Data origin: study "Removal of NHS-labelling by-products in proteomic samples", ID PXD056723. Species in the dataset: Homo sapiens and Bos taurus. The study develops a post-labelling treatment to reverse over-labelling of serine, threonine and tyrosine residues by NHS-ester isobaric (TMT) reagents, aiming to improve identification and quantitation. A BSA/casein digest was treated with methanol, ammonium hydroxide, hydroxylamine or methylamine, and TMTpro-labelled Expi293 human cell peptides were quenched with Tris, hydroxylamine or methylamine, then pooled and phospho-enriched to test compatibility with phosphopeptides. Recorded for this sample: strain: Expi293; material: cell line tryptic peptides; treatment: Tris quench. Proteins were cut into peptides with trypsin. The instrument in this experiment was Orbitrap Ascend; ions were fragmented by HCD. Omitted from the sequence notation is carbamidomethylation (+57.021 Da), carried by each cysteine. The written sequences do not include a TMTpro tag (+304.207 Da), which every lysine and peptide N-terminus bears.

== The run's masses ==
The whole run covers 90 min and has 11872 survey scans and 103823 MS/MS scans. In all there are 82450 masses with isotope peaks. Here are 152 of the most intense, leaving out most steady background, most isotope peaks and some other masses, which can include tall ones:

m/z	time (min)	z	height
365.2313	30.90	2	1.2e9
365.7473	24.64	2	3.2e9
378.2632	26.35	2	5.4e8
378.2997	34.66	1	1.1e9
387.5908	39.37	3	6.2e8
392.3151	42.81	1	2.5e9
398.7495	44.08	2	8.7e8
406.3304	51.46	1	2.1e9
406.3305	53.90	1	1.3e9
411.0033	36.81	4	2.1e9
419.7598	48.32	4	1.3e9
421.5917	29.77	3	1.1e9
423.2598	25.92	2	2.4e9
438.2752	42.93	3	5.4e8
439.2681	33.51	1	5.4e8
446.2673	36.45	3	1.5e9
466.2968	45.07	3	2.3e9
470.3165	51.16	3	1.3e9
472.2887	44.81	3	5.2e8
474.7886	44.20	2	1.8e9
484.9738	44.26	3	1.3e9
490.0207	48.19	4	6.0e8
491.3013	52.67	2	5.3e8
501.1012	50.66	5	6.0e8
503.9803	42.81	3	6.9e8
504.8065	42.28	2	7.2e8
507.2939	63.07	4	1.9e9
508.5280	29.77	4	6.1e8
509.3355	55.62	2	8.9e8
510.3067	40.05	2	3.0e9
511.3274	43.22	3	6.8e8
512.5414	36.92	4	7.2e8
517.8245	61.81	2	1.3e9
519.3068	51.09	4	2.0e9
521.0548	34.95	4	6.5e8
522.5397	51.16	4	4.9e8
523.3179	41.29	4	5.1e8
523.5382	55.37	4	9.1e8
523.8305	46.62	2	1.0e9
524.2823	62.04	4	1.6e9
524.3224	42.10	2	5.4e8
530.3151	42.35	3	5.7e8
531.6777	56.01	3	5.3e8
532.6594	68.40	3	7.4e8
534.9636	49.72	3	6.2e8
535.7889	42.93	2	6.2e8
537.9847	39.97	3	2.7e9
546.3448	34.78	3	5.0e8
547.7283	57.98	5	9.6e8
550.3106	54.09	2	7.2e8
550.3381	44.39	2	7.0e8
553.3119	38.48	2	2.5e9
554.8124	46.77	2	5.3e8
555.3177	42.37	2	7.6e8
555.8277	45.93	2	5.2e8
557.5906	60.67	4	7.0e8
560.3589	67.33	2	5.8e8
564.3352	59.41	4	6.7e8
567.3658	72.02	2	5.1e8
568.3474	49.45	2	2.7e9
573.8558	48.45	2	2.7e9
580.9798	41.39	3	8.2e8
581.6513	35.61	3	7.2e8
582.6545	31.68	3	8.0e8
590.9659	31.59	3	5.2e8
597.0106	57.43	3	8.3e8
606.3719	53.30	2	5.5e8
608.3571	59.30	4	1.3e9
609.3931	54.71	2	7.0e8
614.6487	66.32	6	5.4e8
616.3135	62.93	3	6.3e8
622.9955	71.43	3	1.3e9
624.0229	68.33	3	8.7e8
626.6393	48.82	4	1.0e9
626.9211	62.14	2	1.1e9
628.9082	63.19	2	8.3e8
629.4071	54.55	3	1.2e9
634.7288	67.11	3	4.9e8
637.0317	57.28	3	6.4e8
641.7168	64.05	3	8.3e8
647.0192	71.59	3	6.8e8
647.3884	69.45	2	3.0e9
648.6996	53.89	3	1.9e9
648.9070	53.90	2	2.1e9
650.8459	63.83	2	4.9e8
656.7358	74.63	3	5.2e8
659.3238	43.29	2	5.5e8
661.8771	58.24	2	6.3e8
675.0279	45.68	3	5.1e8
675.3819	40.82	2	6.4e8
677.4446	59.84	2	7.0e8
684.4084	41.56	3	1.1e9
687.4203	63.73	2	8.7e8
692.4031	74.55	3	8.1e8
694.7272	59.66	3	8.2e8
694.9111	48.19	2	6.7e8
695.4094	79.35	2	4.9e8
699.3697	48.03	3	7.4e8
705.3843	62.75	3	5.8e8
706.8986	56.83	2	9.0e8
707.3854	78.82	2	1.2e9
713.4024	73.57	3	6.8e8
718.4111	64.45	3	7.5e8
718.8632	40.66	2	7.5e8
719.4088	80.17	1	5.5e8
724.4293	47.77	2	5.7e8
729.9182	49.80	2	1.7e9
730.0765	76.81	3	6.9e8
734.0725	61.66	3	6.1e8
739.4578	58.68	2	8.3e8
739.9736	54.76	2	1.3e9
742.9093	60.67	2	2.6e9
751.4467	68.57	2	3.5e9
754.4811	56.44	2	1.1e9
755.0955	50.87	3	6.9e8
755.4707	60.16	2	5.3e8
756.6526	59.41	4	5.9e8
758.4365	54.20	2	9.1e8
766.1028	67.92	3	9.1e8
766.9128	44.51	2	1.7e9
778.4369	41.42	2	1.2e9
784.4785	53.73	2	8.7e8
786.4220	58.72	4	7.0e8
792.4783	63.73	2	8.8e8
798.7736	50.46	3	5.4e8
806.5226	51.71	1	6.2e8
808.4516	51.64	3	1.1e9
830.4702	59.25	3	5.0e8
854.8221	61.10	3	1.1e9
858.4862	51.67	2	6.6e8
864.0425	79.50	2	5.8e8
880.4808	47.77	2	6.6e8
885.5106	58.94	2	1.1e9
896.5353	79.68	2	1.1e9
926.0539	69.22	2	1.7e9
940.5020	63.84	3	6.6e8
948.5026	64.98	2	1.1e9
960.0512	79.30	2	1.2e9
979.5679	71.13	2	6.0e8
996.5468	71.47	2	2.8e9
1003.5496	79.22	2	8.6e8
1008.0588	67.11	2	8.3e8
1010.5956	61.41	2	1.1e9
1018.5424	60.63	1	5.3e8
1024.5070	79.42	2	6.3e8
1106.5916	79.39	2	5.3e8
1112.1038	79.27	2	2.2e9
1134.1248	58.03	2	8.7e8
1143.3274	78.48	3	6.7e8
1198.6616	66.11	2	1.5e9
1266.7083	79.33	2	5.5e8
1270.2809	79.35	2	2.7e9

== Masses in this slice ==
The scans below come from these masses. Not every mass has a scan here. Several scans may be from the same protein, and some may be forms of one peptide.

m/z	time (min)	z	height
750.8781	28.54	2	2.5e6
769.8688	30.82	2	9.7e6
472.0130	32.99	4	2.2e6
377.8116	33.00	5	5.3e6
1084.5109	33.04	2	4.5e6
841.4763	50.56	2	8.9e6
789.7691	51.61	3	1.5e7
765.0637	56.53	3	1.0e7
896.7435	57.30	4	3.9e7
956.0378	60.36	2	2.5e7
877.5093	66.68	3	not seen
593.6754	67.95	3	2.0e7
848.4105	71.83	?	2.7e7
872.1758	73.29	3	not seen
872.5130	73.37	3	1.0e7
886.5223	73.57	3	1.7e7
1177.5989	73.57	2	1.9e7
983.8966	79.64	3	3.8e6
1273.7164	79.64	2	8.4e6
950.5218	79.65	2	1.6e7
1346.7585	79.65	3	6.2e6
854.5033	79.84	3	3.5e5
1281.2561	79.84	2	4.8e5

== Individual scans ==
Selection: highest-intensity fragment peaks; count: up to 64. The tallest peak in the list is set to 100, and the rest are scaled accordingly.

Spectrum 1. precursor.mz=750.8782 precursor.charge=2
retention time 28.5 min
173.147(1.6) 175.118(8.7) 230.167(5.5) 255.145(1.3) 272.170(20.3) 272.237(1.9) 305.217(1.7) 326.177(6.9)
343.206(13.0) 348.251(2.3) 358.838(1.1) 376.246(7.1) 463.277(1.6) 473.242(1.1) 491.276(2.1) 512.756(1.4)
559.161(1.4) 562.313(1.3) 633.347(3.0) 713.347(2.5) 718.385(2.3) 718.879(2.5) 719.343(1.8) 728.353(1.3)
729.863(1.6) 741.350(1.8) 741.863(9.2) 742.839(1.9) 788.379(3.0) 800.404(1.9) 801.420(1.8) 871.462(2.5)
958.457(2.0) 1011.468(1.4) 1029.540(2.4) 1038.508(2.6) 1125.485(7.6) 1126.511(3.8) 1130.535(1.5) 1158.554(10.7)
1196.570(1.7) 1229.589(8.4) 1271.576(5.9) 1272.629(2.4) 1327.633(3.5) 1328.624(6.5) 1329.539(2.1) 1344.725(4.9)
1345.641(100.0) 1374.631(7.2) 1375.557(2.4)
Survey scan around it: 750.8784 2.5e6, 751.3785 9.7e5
Leading candidate: ADAAPAPESDPR
Confidence in the match: 0.99
From: Diacylglycerol kinase theta (DGKQ, P52824)
Peak annotations: [(175.118, "y1"), (272.170, "y2"), (376.246, "b1"), (491.276, "b2"), (562.313, "b3"), (633.347, "b4"), (1229.589, "b10"), (255.145, "y2-NH3"), (348.251, "a1"), (463.277, "a2")]

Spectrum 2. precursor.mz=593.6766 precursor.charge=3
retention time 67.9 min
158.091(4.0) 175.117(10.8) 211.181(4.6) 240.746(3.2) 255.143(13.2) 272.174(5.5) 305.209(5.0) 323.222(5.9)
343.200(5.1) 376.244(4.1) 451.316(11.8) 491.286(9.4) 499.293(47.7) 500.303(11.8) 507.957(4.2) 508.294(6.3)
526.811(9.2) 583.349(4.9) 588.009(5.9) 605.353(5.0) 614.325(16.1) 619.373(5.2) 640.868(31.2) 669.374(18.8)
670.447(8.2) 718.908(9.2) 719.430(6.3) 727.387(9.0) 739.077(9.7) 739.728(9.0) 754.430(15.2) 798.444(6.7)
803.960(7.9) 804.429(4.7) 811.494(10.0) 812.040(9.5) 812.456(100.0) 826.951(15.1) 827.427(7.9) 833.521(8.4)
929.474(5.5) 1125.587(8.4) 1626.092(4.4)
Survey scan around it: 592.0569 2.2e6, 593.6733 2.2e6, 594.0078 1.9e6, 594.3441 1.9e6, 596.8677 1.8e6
Leading candidate: RLLYMAIDGVAPR
Confidence in the match: 0.99
From: 5'-3' exoribonuclease 2 (XRN2, Q9H0D6)
Peak annotations: [(175.117, "y1"), (272.174, "y2"), (343.200, "y3"), (499.293, "y5"), (614.325, "y6"), (798.444, "y8"), (929.474, "y9"), (491.286, "b5 2+"), (526.811, "b6 2+"), (583.349, "b7 2+"), (640.868, "b8 2+"), (669.374, "b9 2+"), (718.908, "b10 2+"), (754.430, "b11 2+"), (158.091, "y1-NH3"), (255.143, "y2-NH3"), (670.447, "b3-NH3"), (833.521, "b4-NH3"), (588.009, "precursor-NH3 3+"), (305.209, "cleaved tag")]

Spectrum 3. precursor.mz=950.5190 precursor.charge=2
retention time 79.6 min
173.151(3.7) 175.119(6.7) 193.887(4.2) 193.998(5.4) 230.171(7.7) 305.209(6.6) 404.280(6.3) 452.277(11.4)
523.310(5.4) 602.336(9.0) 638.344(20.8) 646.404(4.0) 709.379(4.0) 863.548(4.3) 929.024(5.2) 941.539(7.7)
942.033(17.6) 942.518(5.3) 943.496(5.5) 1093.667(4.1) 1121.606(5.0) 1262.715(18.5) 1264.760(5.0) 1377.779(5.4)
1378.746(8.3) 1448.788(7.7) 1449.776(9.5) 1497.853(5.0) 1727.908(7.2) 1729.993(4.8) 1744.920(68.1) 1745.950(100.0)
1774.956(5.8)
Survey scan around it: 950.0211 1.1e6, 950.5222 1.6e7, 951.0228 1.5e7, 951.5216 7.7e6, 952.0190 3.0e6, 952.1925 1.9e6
Leading candidate: FADAASLLLSLMTSR
Confidence in the match: 0.90
From: Nuclear pore complex protein Nup85 (NUP85, Q9BW27)
Peak annotations: [(175.119, "y1"), (1262.715, "y12"), (1448.788, "y14"), (452.277, "b1"), (523.310, "b2"), (638.344, "b3"), (709.379, "b4"), (941.539, "precursor-H2O 2+"), (942.033, "precursor-NH3 2+")]

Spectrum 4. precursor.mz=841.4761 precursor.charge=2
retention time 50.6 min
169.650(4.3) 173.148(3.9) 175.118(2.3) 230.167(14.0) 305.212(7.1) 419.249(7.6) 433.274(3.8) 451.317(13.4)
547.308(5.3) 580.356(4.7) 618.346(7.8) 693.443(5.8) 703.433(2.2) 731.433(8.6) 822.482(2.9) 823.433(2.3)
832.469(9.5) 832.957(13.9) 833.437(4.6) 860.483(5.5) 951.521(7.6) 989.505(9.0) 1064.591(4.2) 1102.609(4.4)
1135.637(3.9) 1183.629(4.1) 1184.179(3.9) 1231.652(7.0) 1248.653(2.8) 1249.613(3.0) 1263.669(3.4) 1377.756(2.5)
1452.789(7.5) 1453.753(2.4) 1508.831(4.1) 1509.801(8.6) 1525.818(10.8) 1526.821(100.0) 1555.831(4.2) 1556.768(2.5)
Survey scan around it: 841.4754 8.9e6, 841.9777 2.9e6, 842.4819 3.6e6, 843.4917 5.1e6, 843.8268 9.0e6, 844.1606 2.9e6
Leading candidate: NQAIEELEK
Confidence in the match: 0.99
From: Serine/threonine-protein kinase 26 (STK26, Q9P289)
Peak annotations: [(451.317, "y1"), (580.356, "y2"), (693.443, "y3"), (822.482, "y4"), (951.521, "y5"), (1064.591, "y6"), (1135.637, "y7"), (419.249, "b1"), (547.308, "b2"), (618.346, "b3"), (731.433, "b4"), (860.483, "b5"), (989.505, "b6"), (1102.609, "b7"), (1231.652, "b8"), (703.433, "a4"), (832.469, "precursor-H2O 2+"), (832.957, "precursor-NH3 2+"), (305.212, "cleaved tag")]

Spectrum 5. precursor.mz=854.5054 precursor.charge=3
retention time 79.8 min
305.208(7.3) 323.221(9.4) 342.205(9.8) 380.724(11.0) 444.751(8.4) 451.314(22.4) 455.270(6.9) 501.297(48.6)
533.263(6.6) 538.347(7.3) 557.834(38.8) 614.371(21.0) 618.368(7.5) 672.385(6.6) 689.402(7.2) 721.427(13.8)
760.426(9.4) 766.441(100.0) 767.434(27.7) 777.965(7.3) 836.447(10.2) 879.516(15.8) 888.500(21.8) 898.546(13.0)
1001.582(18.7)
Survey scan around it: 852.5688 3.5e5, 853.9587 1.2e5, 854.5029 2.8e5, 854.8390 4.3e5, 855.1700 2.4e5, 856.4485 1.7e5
Leading candidate: ALEAAQIIIDVLQLPMSK
Confidence in the match: 0.90
From: Pseudouridine-5'-phosphatase (PUDP, Q08623)
Peak annotations: [(451.314, "y1"), (538.347, "y2"), (766.441, "y4"), (879.516, "y5"), (618.368, "b3"), (689.402, "b4"), (888.500, "b6"), (1001.582, "b7"), (305.208, "cleaved tag")]

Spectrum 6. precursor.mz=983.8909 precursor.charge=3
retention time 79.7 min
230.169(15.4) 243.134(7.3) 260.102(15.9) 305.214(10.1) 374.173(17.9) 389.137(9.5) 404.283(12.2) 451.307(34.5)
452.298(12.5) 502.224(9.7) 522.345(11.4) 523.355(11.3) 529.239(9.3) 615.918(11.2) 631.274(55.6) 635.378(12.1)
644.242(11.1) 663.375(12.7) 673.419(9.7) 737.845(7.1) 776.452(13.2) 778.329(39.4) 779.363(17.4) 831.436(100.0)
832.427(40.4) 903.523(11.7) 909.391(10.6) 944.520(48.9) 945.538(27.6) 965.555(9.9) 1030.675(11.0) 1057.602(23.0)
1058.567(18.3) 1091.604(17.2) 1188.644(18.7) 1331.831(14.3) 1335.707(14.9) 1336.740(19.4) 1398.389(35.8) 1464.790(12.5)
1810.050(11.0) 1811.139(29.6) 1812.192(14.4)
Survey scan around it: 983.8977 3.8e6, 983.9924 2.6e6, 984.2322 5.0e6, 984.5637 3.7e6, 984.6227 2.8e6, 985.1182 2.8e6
Leading candidate: VQMIMLAVGEVEDSIFKK
Confidence in the match: 0.90
From: 5'-3' exoribonuclease 2 (XRN2, Q9H0D6)
Peak annotations: [(1030.675, "y3"), (615.918, "y5 2+"), (673.419, "y6 2+"), (965.555, "y12 2+"), (404.283, "b1"), (663.375, "b3"), (776.452, "b4"), (1091.604, "b7"), (635.378, "a3"), (305.214, "cleaved tag")]

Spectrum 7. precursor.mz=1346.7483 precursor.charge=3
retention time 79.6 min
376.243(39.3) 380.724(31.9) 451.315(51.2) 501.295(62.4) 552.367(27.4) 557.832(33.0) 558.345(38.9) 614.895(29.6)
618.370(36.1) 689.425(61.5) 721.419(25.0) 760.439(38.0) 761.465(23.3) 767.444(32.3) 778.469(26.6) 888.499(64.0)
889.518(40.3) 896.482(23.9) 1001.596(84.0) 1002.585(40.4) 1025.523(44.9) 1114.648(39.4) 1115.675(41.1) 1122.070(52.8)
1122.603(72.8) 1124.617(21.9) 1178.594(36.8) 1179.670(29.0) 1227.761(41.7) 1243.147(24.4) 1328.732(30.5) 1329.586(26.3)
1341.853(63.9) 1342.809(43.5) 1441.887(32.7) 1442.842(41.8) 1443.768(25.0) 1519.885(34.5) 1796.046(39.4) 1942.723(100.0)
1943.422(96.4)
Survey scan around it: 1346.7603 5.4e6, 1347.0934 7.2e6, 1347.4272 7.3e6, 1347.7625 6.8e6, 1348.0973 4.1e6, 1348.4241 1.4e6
Compared with scan 5, this peptide measures about 1476.73 Da heavier. Recurring here: that scan's b3, b6, b7 and y1.
Leading candidate: ALEAAQIIIDVLQLPMSKEELVEESQTK
Confidence in the match: 0.90
From: Pseudouridine-5'-phosphatase (PUDP, Q08623)
Peak annotations: [(451.315, "y1"), (552.367, "y2"), (767.444, "y4"), (1025.523, "y6"), (1124.617, "y7"), (618.370, "b3"), (689.425, "b4"), (760.439, "b5"), (888.499, "b6"), (1001.596, "b7"), (1227.761, "b9"), (1342.809, "b10"), (1441.887, "b11")]

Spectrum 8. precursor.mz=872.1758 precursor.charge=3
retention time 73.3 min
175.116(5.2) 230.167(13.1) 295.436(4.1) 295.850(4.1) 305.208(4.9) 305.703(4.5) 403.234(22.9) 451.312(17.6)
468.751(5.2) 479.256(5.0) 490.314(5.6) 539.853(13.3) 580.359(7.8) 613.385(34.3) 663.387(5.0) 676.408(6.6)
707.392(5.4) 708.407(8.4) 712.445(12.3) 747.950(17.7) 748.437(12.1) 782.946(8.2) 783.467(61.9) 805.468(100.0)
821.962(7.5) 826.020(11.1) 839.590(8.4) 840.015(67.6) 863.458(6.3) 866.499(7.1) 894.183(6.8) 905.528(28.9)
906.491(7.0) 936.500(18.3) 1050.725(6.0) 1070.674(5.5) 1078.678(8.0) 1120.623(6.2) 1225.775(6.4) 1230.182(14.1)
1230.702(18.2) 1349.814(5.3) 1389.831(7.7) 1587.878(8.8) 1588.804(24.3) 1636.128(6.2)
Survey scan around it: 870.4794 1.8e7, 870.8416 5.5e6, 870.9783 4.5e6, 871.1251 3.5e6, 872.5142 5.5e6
Leading candidate: LKEVFPTAALMPGAEK
Confidence in the match: 0.99
From: Pseudouridine-5'-phosphatase (PUDP, Q08623)
Peak annotations: [(451.312, "y1"), (580.359, "y2"), (708.407, "y4"), (805.468, "y5"), (403.234, "y5 2+"), (936.500, "y6"), (468.751, "y6 2+"), (1120.623, "y8"), (490.314, "b3 2+"), (1078.678, "b4"), (539.853, "b4 2+"), (1225.775, "b5"), (613.385, "b5 2+"), (712.445, "b7 2+"), (747.950, "b8 2+"), (783.467, "b9 2+"), (840.015, "b10 2+"), (905.528, "b11 2+"), (866.499, "precursor-NH3 3+"), (305.208, "cleaved tag")]

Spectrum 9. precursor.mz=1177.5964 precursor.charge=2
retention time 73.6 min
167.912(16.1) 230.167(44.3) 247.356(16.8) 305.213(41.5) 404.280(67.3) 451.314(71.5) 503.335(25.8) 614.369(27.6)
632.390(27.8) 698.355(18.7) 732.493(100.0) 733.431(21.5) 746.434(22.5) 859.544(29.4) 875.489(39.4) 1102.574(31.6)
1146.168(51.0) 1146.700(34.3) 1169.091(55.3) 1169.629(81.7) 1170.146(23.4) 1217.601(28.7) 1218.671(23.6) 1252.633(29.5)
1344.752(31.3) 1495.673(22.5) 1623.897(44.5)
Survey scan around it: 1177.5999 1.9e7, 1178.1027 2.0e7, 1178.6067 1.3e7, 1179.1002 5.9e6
Leading candidate: VVENLQDDFDFNYK
Confidence in the match: 0.99
From: Signal transducer and activator of transcription 3 (STAT3, P40763)
Peak annotations: [(451.314, "y1"), (614.369, "y2"), (875.489, "y4"), (1495.673, "y9"), (404.280, "b1"), (632.390, "b3"), (746.434, "b4"), (1169.091, "precursor-NH3 2+"), (305.213, "cleaved tag")]

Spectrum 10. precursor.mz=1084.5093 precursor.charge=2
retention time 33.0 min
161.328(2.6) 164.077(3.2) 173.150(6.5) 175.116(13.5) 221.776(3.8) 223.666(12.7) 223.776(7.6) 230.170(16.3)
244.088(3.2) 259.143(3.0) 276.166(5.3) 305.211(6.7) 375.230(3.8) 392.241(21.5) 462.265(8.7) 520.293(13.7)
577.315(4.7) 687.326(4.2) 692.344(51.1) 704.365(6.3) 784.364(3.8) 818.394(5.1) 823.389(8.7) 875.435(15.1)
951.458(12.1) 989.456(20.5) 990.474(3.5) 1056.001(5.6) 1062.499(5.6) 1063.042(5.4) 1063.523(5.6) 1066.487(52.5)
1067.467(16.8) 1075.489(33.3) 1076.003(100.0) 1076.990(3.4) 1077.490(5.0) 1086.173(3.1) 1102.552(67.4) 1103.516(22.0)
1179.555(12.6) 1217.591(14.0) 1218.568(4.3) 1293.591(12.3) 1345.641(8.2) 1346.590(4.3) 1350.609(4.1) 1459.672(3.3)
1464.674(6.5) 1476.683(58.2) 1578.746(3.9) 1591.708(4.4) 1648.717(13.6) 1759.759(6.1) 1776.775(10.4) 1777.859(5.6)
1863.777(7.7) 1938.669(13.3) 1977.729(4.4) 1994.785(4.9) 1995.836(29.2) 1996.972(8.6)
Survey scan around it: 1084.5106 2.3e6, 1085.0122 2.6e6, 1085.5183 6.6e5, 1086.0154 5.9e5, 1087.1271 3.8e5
Leading candidate: SQGDMQDLNGNNQSVTR
Confidence in the match: 0.99
From: Signal transducer and activator of transcription 3 (STAT3, P40763)
Peak annotations: [(175.116, "y1"), (276.166, "y2"), (375.230, "y3"), (462.265, "y4"), (704.365, "y6"), (818.394, "y7"), (875.435, "y8"), (989.456, "y9"), (1102.552, "y10"), (1217.591, "y11"), (1345.641, "y12"), (1476.683, "y13"), (1591.708, "y14"), (1648.717, "y15"), (1776.775, "y16"), (392.241, "b1"), (520.293, "b2"), (577.315, "b3"), (692.344, "b4"), (823.389, "b5"), (951.458, "b6"), (1066.487, "b7"), (1179.555, "b8"), (1293.591, "b9"), (1350.609, "b10"), (1464.674, "b11"), (259.143, "y2-NH3"), (687.326, "y6-NH3"), (1459.672, "y13-NH3"), (1759.759, "y16-NH3"), (1075.489, "precursor-H2O 2+"), (1076.003, "precursor-NH3 2+"), (305.211, "cleaved tag")]

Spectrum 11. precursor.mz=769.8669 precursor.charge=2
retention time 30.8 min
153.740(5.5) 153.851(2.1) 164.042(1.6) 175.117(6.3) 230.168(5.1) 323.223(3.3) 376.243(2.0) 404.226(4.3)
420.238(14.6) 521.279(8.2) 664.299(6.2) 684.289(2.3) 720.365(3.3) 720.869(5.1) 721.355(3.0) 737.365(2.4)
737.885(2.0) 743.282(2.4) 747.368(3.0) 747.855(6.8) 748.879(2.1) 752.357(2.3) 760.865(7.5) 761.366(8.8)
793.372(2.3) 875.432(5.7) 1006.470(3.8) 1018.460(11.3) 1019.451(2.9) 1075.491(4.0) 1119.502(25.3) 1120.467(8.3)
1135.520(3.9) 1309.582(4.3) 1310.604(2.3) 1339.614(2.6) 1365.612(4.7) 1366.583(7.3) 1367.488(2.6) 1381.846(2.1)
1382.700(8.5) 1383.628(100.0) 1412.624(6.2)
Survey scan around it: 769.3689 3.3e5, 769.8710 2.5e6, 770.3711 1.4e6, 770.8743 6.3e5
Leading candidate: DTPQEMEQTR
Confidence in the match: 0.99
From: Cullin-2 (CUL2, Q13617)
Peak annotations: [(175.117, "y1"), (404.226, "y3"), (664.299, "y5"), (1018.460, "y8"), (1119.502, "y9"), (420.238, "b1"), (521.279, "b2"), (875.432, "b5"), (1006.470, "b6"), (1135.520, "b7"), (760.865, "precursor-H2O 2+"), (761.366, "precursor-NH3 2+")]

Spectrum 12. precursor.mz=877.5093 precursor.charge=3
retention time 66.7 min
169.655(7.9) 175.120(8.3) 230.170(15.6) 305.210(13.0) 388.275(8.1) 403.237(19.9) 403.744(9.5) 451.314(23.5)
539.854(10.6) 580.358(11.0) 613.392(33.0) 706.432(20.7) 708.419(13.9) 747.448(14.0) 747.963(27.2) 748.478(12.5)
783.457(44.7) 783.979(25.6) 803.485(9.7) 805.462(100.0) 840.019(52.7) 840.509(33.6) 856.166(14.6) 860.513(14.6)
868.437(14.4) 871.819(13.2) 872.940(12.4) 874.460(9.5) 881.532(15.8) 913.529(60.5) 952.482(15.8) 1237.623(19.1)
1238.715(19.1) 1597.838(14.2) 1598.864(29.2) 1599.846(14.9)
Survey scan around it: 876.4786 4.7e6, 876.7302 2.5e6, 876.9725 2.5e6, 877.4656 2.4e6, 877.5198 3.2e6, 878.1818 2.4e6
Compared with scan 8, this peptide measures about 16.00 Da heavier. Recurring here: that scan's b5 2+, b8 2+, b10 2+, y1, y2, y4, y5 and y5 2+. Shifted by that mass, divided by the ion's charge: that scan's b11 2+ to 913.529.
Leading candidate: LKEVFPTAALM(+15.99)PGAEK
Confidence in the match: 0.99
From: Pseudouridine-5'-phosphatase (PUDP, Q08623)
Peak annotations: [(451.314, "y1"), (580.358, "y2"), (708.419, "y4"), (805.462, "y5"), (403.237, "y5 2+"), (539.854, "b4 2+"), (613.392, "b5 2+"), (747.963, "b8 2+"), (840.019, "b10 2+"), (913.529, "b11 2+"), (871.819, "precursor-NH3 3+"), (305.210, "cleaved tag")]

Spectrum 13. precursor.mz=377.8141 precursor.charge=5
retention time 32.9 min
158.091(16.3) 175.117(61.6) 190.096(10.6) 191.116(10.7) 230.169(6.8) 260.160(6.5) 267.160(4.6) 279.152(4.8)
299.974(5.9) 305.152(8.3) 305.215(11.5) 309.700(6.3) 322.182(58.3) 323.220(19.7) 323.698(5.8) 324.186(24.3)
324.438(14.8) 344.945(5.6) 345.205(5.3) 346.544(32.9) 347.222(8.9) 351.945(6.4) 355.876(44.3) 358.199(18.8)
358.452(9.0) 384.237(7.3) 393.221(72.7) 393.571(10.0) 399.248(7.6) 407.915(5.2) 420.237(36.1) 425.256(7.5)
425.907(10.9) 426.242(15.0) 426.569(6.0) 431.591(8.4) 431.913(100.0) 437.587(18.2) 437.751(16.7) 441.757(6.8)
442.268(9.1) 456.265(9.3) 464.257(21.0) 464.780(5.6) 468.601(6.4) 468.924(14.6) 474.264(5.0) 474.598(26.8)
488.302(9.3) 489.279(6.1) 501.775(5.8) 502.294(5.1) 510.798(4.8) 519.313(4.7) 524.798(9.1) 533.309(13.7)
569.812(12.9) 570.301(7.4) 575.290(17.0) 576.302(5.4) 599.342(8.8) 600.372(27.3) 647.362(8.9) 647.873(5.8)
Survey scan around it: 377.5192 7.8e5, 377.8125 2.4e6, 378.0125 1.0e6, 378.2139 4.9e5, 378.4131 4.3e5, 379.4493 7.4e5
Leading candidate: DRRPVHLDQAAFR
Confidence in the match: 0.99
From: 5'-3' exoribonuclease 2 (XRN2, Q9H0D6)
Peak annotations: [(175.117, "y1"), (322.182, "y2"), (393.221, "y3"), (464.257, "y4"), (420.237, "b1"), (464.780, "b5 2+"), (533.309, "b6 2+"), (355.876, "b6 3+"), (393.571, "b7 3+"), (647.362, "b8 2+"), (431.913, "b8 3+"), (474.598, "b9 3+"), (158.091, "y1-NH3"), (575.290, "y5-NH3"), (456.265, "b5-NH3 2+"), (524.798, "b6-NH3 2+")]

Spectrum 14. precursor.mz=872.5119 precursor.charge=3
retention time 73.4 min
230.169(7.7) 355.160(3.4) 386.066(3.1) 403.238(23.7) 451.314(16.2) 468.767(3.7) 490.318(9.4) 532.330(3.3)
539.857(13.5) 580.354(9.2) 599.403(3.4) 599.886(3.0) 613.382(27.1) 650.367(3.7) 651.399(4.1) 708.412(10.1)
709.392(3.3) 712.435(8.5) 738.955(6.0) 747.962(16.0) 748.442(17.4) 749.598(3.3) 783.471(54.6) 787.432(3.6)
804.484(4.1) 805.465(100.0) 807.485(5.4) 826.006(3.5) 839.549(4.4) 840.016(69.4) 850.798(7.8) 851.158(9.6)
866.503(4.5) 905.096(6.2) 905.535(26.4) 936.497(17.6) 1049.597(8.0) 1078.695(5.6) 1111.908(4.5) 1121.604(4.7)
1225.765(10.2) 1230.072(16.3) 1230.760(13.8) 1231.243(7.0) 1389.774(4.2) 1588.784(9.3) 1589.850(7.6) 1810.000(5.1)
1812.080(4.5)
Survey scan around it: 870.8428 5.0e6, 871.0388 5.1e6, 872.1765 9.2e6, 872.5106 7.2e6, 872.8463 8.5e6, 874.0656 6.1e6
Leading candidate: LKEVFPTAALMPGAEK at M+1
Confidence in the match: 0.99
From: Pseudouridine-5'-phosphatase (PUDP, Q08623)
Peak annotations: [(451.314, "y1"), (580.354, "y2"), (651.399, "y3"), (708.412, "y4"), (805.465, "y5"), (403.238, "y5 2+"), (936.497, "y6"), (468.767, "y6 2+"), (1049.597, "y7"), (1389.774, "y11"), (490.318, "b3 2+"), (1078.695, "b4"), (539.857, "b4 2+"), (1225.765, "b5"), (613.382, "b5 2+"), (712.435, "b7 2+"), (747.962, "b8 2+"), (783.471, "b9 2+"), (840.016, "b10 2+"), (905.535, "b11 2+"), (738.955, "b8-H2O 2+"), (866.503, "precursor-NH3 3+"), (355.160, "PGAE internal")]

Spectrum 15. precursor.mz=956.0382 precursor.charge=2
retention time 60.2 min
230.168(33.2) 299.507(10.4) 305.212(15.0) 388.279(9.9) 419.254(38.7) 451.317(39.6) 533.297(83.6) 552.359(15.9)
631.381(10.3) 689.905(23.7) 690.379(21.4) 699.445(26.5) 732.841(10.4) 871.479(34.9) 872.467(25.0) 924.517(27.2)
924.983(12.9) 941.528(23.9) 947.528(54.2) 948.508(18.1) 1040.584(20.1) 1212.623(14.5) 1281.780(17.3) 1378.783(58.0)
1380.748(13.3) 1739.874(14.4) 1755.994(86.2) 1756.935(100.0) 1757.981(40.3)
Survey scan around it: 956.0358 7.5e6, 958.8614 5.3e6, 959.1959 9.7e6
Leading candidate: NNPPTLVGDFTK
Confidence in the match: 0.99
From: Serine/threonine-protein kinase 26 (STK26, Q9P289)
Peak annotations: [(451.317, "y1"), (552.359, "y2"), (871.479, "y5"), (1378.783, "y10"), (419.254, "b1"), (533.297, "b2"), (941.528, "b6"), (947.528, "precursor-NH3 2+"), (305.212, "cleaved tag")]

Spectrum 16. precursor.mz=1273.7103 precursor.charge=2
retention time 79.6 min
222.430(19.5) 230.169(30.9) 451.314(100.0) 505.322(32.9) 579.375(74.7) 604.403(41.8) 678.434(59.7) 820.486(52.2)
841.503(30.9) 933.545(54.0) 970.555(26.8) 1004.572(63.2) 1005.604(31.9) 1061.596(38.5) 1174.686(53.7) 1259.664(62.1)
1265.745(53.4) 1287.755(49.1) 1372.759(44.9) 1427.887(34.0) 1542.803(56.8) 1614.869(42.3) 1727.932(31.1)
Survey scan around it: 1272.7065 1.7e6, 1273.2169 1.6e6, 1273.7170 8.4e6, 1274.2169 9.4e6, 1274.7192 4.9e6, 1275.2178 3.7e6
Leading candidate: SIVSELAGLLSAMEYVQK
Confidence in the match: 0.99
From: Signal transducer and activator of transcription 3 (STAT3, P40763)
Peak annotations: [(451.314, "y1"), (579.375, "y2"), (678.434, "y3"), (841.503, "y4"), (970.555, "y5"), (1259.664, "y8"), (1372.759, "y9"), (505.322, "b2"), (604.403, "b3"), (820.486, "b5"), (933.545, "b6"), (1004.572, "b7"), (1061.596, "b8"), (1174.686, "b9"), (1287.755, "b10")]

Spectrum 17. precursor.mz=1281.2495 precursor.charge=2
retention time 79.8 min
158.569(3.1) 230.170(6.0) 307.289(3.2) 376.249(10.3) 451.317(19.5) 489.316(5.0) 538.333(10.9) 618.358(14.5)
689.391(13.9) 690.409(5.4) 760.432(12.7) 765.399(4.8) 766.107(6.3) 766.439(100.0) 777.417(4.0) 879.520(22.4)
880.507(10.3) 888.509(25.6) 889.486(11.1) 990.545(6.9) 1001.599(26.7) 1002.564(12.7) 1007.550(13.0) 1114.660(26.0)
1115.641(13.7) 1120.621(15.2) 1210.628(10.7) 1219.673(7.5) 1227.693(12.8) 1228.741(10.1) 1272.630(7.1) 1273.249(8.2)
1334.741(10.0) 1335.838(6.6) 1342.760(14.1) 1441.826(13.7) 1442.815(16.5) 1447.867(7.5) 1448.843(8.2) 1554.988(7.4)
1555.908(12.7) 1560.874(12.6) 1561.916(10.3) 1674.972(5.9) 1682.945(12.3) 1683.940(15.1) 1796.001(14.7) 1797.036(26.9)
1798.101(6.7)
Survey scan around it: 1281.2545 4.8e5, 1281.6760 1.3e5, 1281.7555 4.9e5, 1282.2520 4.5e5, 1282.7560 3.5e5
Same neutral mass as scan 5, in a different charge state and at about the same time. Recurring here: that scan's b6, b7, y1, y4 and y5.
Leading candidate: ALEAAQIIIDVLQLPMSK
Confidence in the match: 0.90
From: Pseudouridine-5'-phosphatase (PUDP, Q08623)
Peak annotations: [(451.317, "y1"), (766.439, "y4"), (879.520, "y5"), (1334.741, "y9"), (1447.867, "y10"), (376.249, "b1"), (760.432, "b5"), (888.509, "b6"), (1001.599, "b7"), (1114.660, "b8"), (1342.760, "b10"), (1441.826, "b11"), (990.545, "y6-NH3")]

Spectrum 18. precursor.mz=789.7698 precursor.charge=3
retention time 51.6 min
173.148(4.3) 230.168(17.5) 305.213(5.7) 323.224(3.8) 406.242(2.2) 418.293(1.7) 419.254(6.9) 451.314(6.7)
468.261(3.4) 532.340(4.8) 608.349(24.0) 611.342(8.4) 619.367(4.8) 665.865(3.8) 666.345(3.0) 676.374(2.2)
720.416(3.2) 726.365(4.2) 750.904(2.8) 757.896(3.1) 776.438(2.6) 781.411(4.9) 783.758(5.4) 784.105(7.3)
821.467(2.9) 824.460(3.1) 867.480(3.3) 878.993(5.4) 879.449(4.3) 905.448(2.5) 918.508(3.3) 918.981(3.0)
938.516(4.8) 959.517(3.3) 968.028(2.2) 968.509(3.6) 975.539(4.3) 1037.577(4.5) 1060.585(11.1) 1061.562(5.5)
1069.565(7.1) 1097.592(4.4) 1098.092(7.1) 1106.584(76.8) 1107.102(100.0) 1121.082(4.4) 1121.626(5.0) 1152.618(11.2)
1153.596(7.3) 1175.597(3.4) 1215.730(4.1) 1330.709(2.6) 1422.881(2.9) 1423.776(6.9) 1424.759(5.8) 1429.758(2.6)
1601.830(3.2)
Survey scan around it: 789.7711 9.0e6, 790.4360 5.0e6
Leading candidate: NLSTFAVDGKDCK
Confidence in the match: 0.99
From: Glutamine amidotransferase-like class 1 domain-containing protein 3, mitochondrial (GATD3, P0DPI2)
Peak annotations: [(451.314, "y1"), (611.342, "y2"), (726.365, "y3"), (608.349, "y5 2+"), (1330.709, "y6"), (665.865, "y6 2+"), (1429.758, "y7"), (750.904, "y8 2+"), (824.460, "y9 2+"), (918.508, "y11 2+"), (419.254, "b1"), (532.340, "b2"), (619.367, "b3"), (720.416, "b4"), (867.480, "b5"), (938.516, "b6"), (1037.577, "b7"), (1152.618, "b8"), (821.467, "b10 2+"), (878.993, "b11 2+"), (783.758, "precursor-H2O 3+"), (784.105, "precursor-NH3 3+"), (305.213, "cleaved tag")]

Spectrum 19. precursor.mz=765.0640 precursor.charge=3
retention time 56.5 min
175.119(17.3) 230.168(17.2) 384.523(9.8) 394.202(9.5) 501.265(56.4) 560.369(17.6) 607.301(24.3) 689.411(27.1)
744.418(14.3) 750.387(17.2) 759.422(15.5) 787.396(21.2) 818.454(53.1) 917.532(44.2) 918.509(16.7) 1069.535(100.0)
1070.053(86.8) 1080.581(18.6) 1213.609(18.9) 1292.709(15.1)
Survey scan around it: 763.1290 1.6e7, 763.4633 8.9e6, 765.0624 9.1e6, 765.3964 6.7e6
Leading candidate: AALEEVYPDLTPEETRR
Confidence in the match: 0.99
From: 5'-3' exoribonuclease 2 (XRN2, Q9H0D6)
Peak annotations: [(175.119, "y1"), (787.396, "y6"), (394.202, "y6 2+"), (501.265, "y8 2+"), (1213.609, "y10"), (607.301, "y10 2+"), (560.369, "b3"), (689.411, "b4"), (818.454, "b5"), (917.532, "b6"), (1080.581, "b7")]

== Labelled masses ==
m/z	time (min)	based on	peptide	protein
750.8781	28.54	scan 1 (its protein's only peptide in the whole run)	ADAAPAPESDPR	DGKQ (rests on one peptide)
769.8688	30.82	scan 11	DTPQEMEQTR	CUL2
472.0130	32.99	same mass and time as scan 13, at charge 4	DRRPVHLDQAAFR	XRN2
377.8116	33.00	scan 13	DRRPVHLDQAAFR	XRN2
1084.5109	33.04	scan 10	SQGDMQDLNGNNQSVTR	STAT3
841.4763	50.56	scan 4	NQAIEELEK	STK26
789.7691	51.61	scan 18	NLSTFAVDGKDCK	GATD3
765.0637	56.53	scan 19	AALEEVYPDLTPEETRR	XRN2
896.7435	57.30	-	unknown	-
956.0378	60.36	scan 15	NNPPTLVGDFTK	STK26
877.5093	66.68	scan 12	LKEVFPTAALM(+15.99)PGAEK	PUDP
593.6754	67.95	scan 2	RLLYMAIDGVAPR	XRN2
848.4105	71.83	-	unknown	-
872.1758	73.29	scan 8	LKEVFPTAALMPGAEK	PUDP
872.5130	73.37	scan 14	LKEVFPTAALMPGAEK at M+1	PUDP
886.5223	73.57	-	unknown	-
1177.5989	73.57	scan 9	VVENLQDDFDFNYK	STAT3
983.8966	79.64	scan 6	VQMIMLAVGEVEDSIFKK	XRN2
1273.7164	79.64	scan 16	SIVSELAGLLSAMEYVQK	STAT3
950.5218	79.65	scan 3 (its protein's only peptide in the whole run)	FADAASLLLSLMTSR	NUP85 (rests on one peptide)
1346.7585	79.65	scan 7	ALEAAQIIIDVLQLPMSKEELVEESQTK	PUDP
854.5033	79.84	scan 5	ALEAAQIIIDVLQLPMSK	PUDP
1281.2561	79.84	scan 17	ALEAAQIIIDVLQLPMSK	PUDP

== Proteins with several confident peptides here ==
- Scans 2, 6, 13 and 19: 4 peptides of 5'-3' exoribonuclease 2 (XRN2, Q9H0D6). These scans cover residues 96-108, 389-406, 660-676 and 804-816 of its 950 residues.
- Scans 4 and 15: 2 peptides of Serine/threonine-protein kinase 26 (STK26, Q9P289). These scans cover residues 234-245 and 375-383 of its 416 residues.
- Scans 5, 7, 8, 12, 14 and 17: 3 peptides of Pseudouridine-5'-phosphatase (PUDP, Q08623). These scans cover residues 54-97 of its 228 residues.
- Scans 9, 10 and 16: 3 peptides of Signal transducer and activator of transcription 3 (STAT3, P40763). These scans cover residues 164-177, 181-197 and 216-233 of its 770 residues.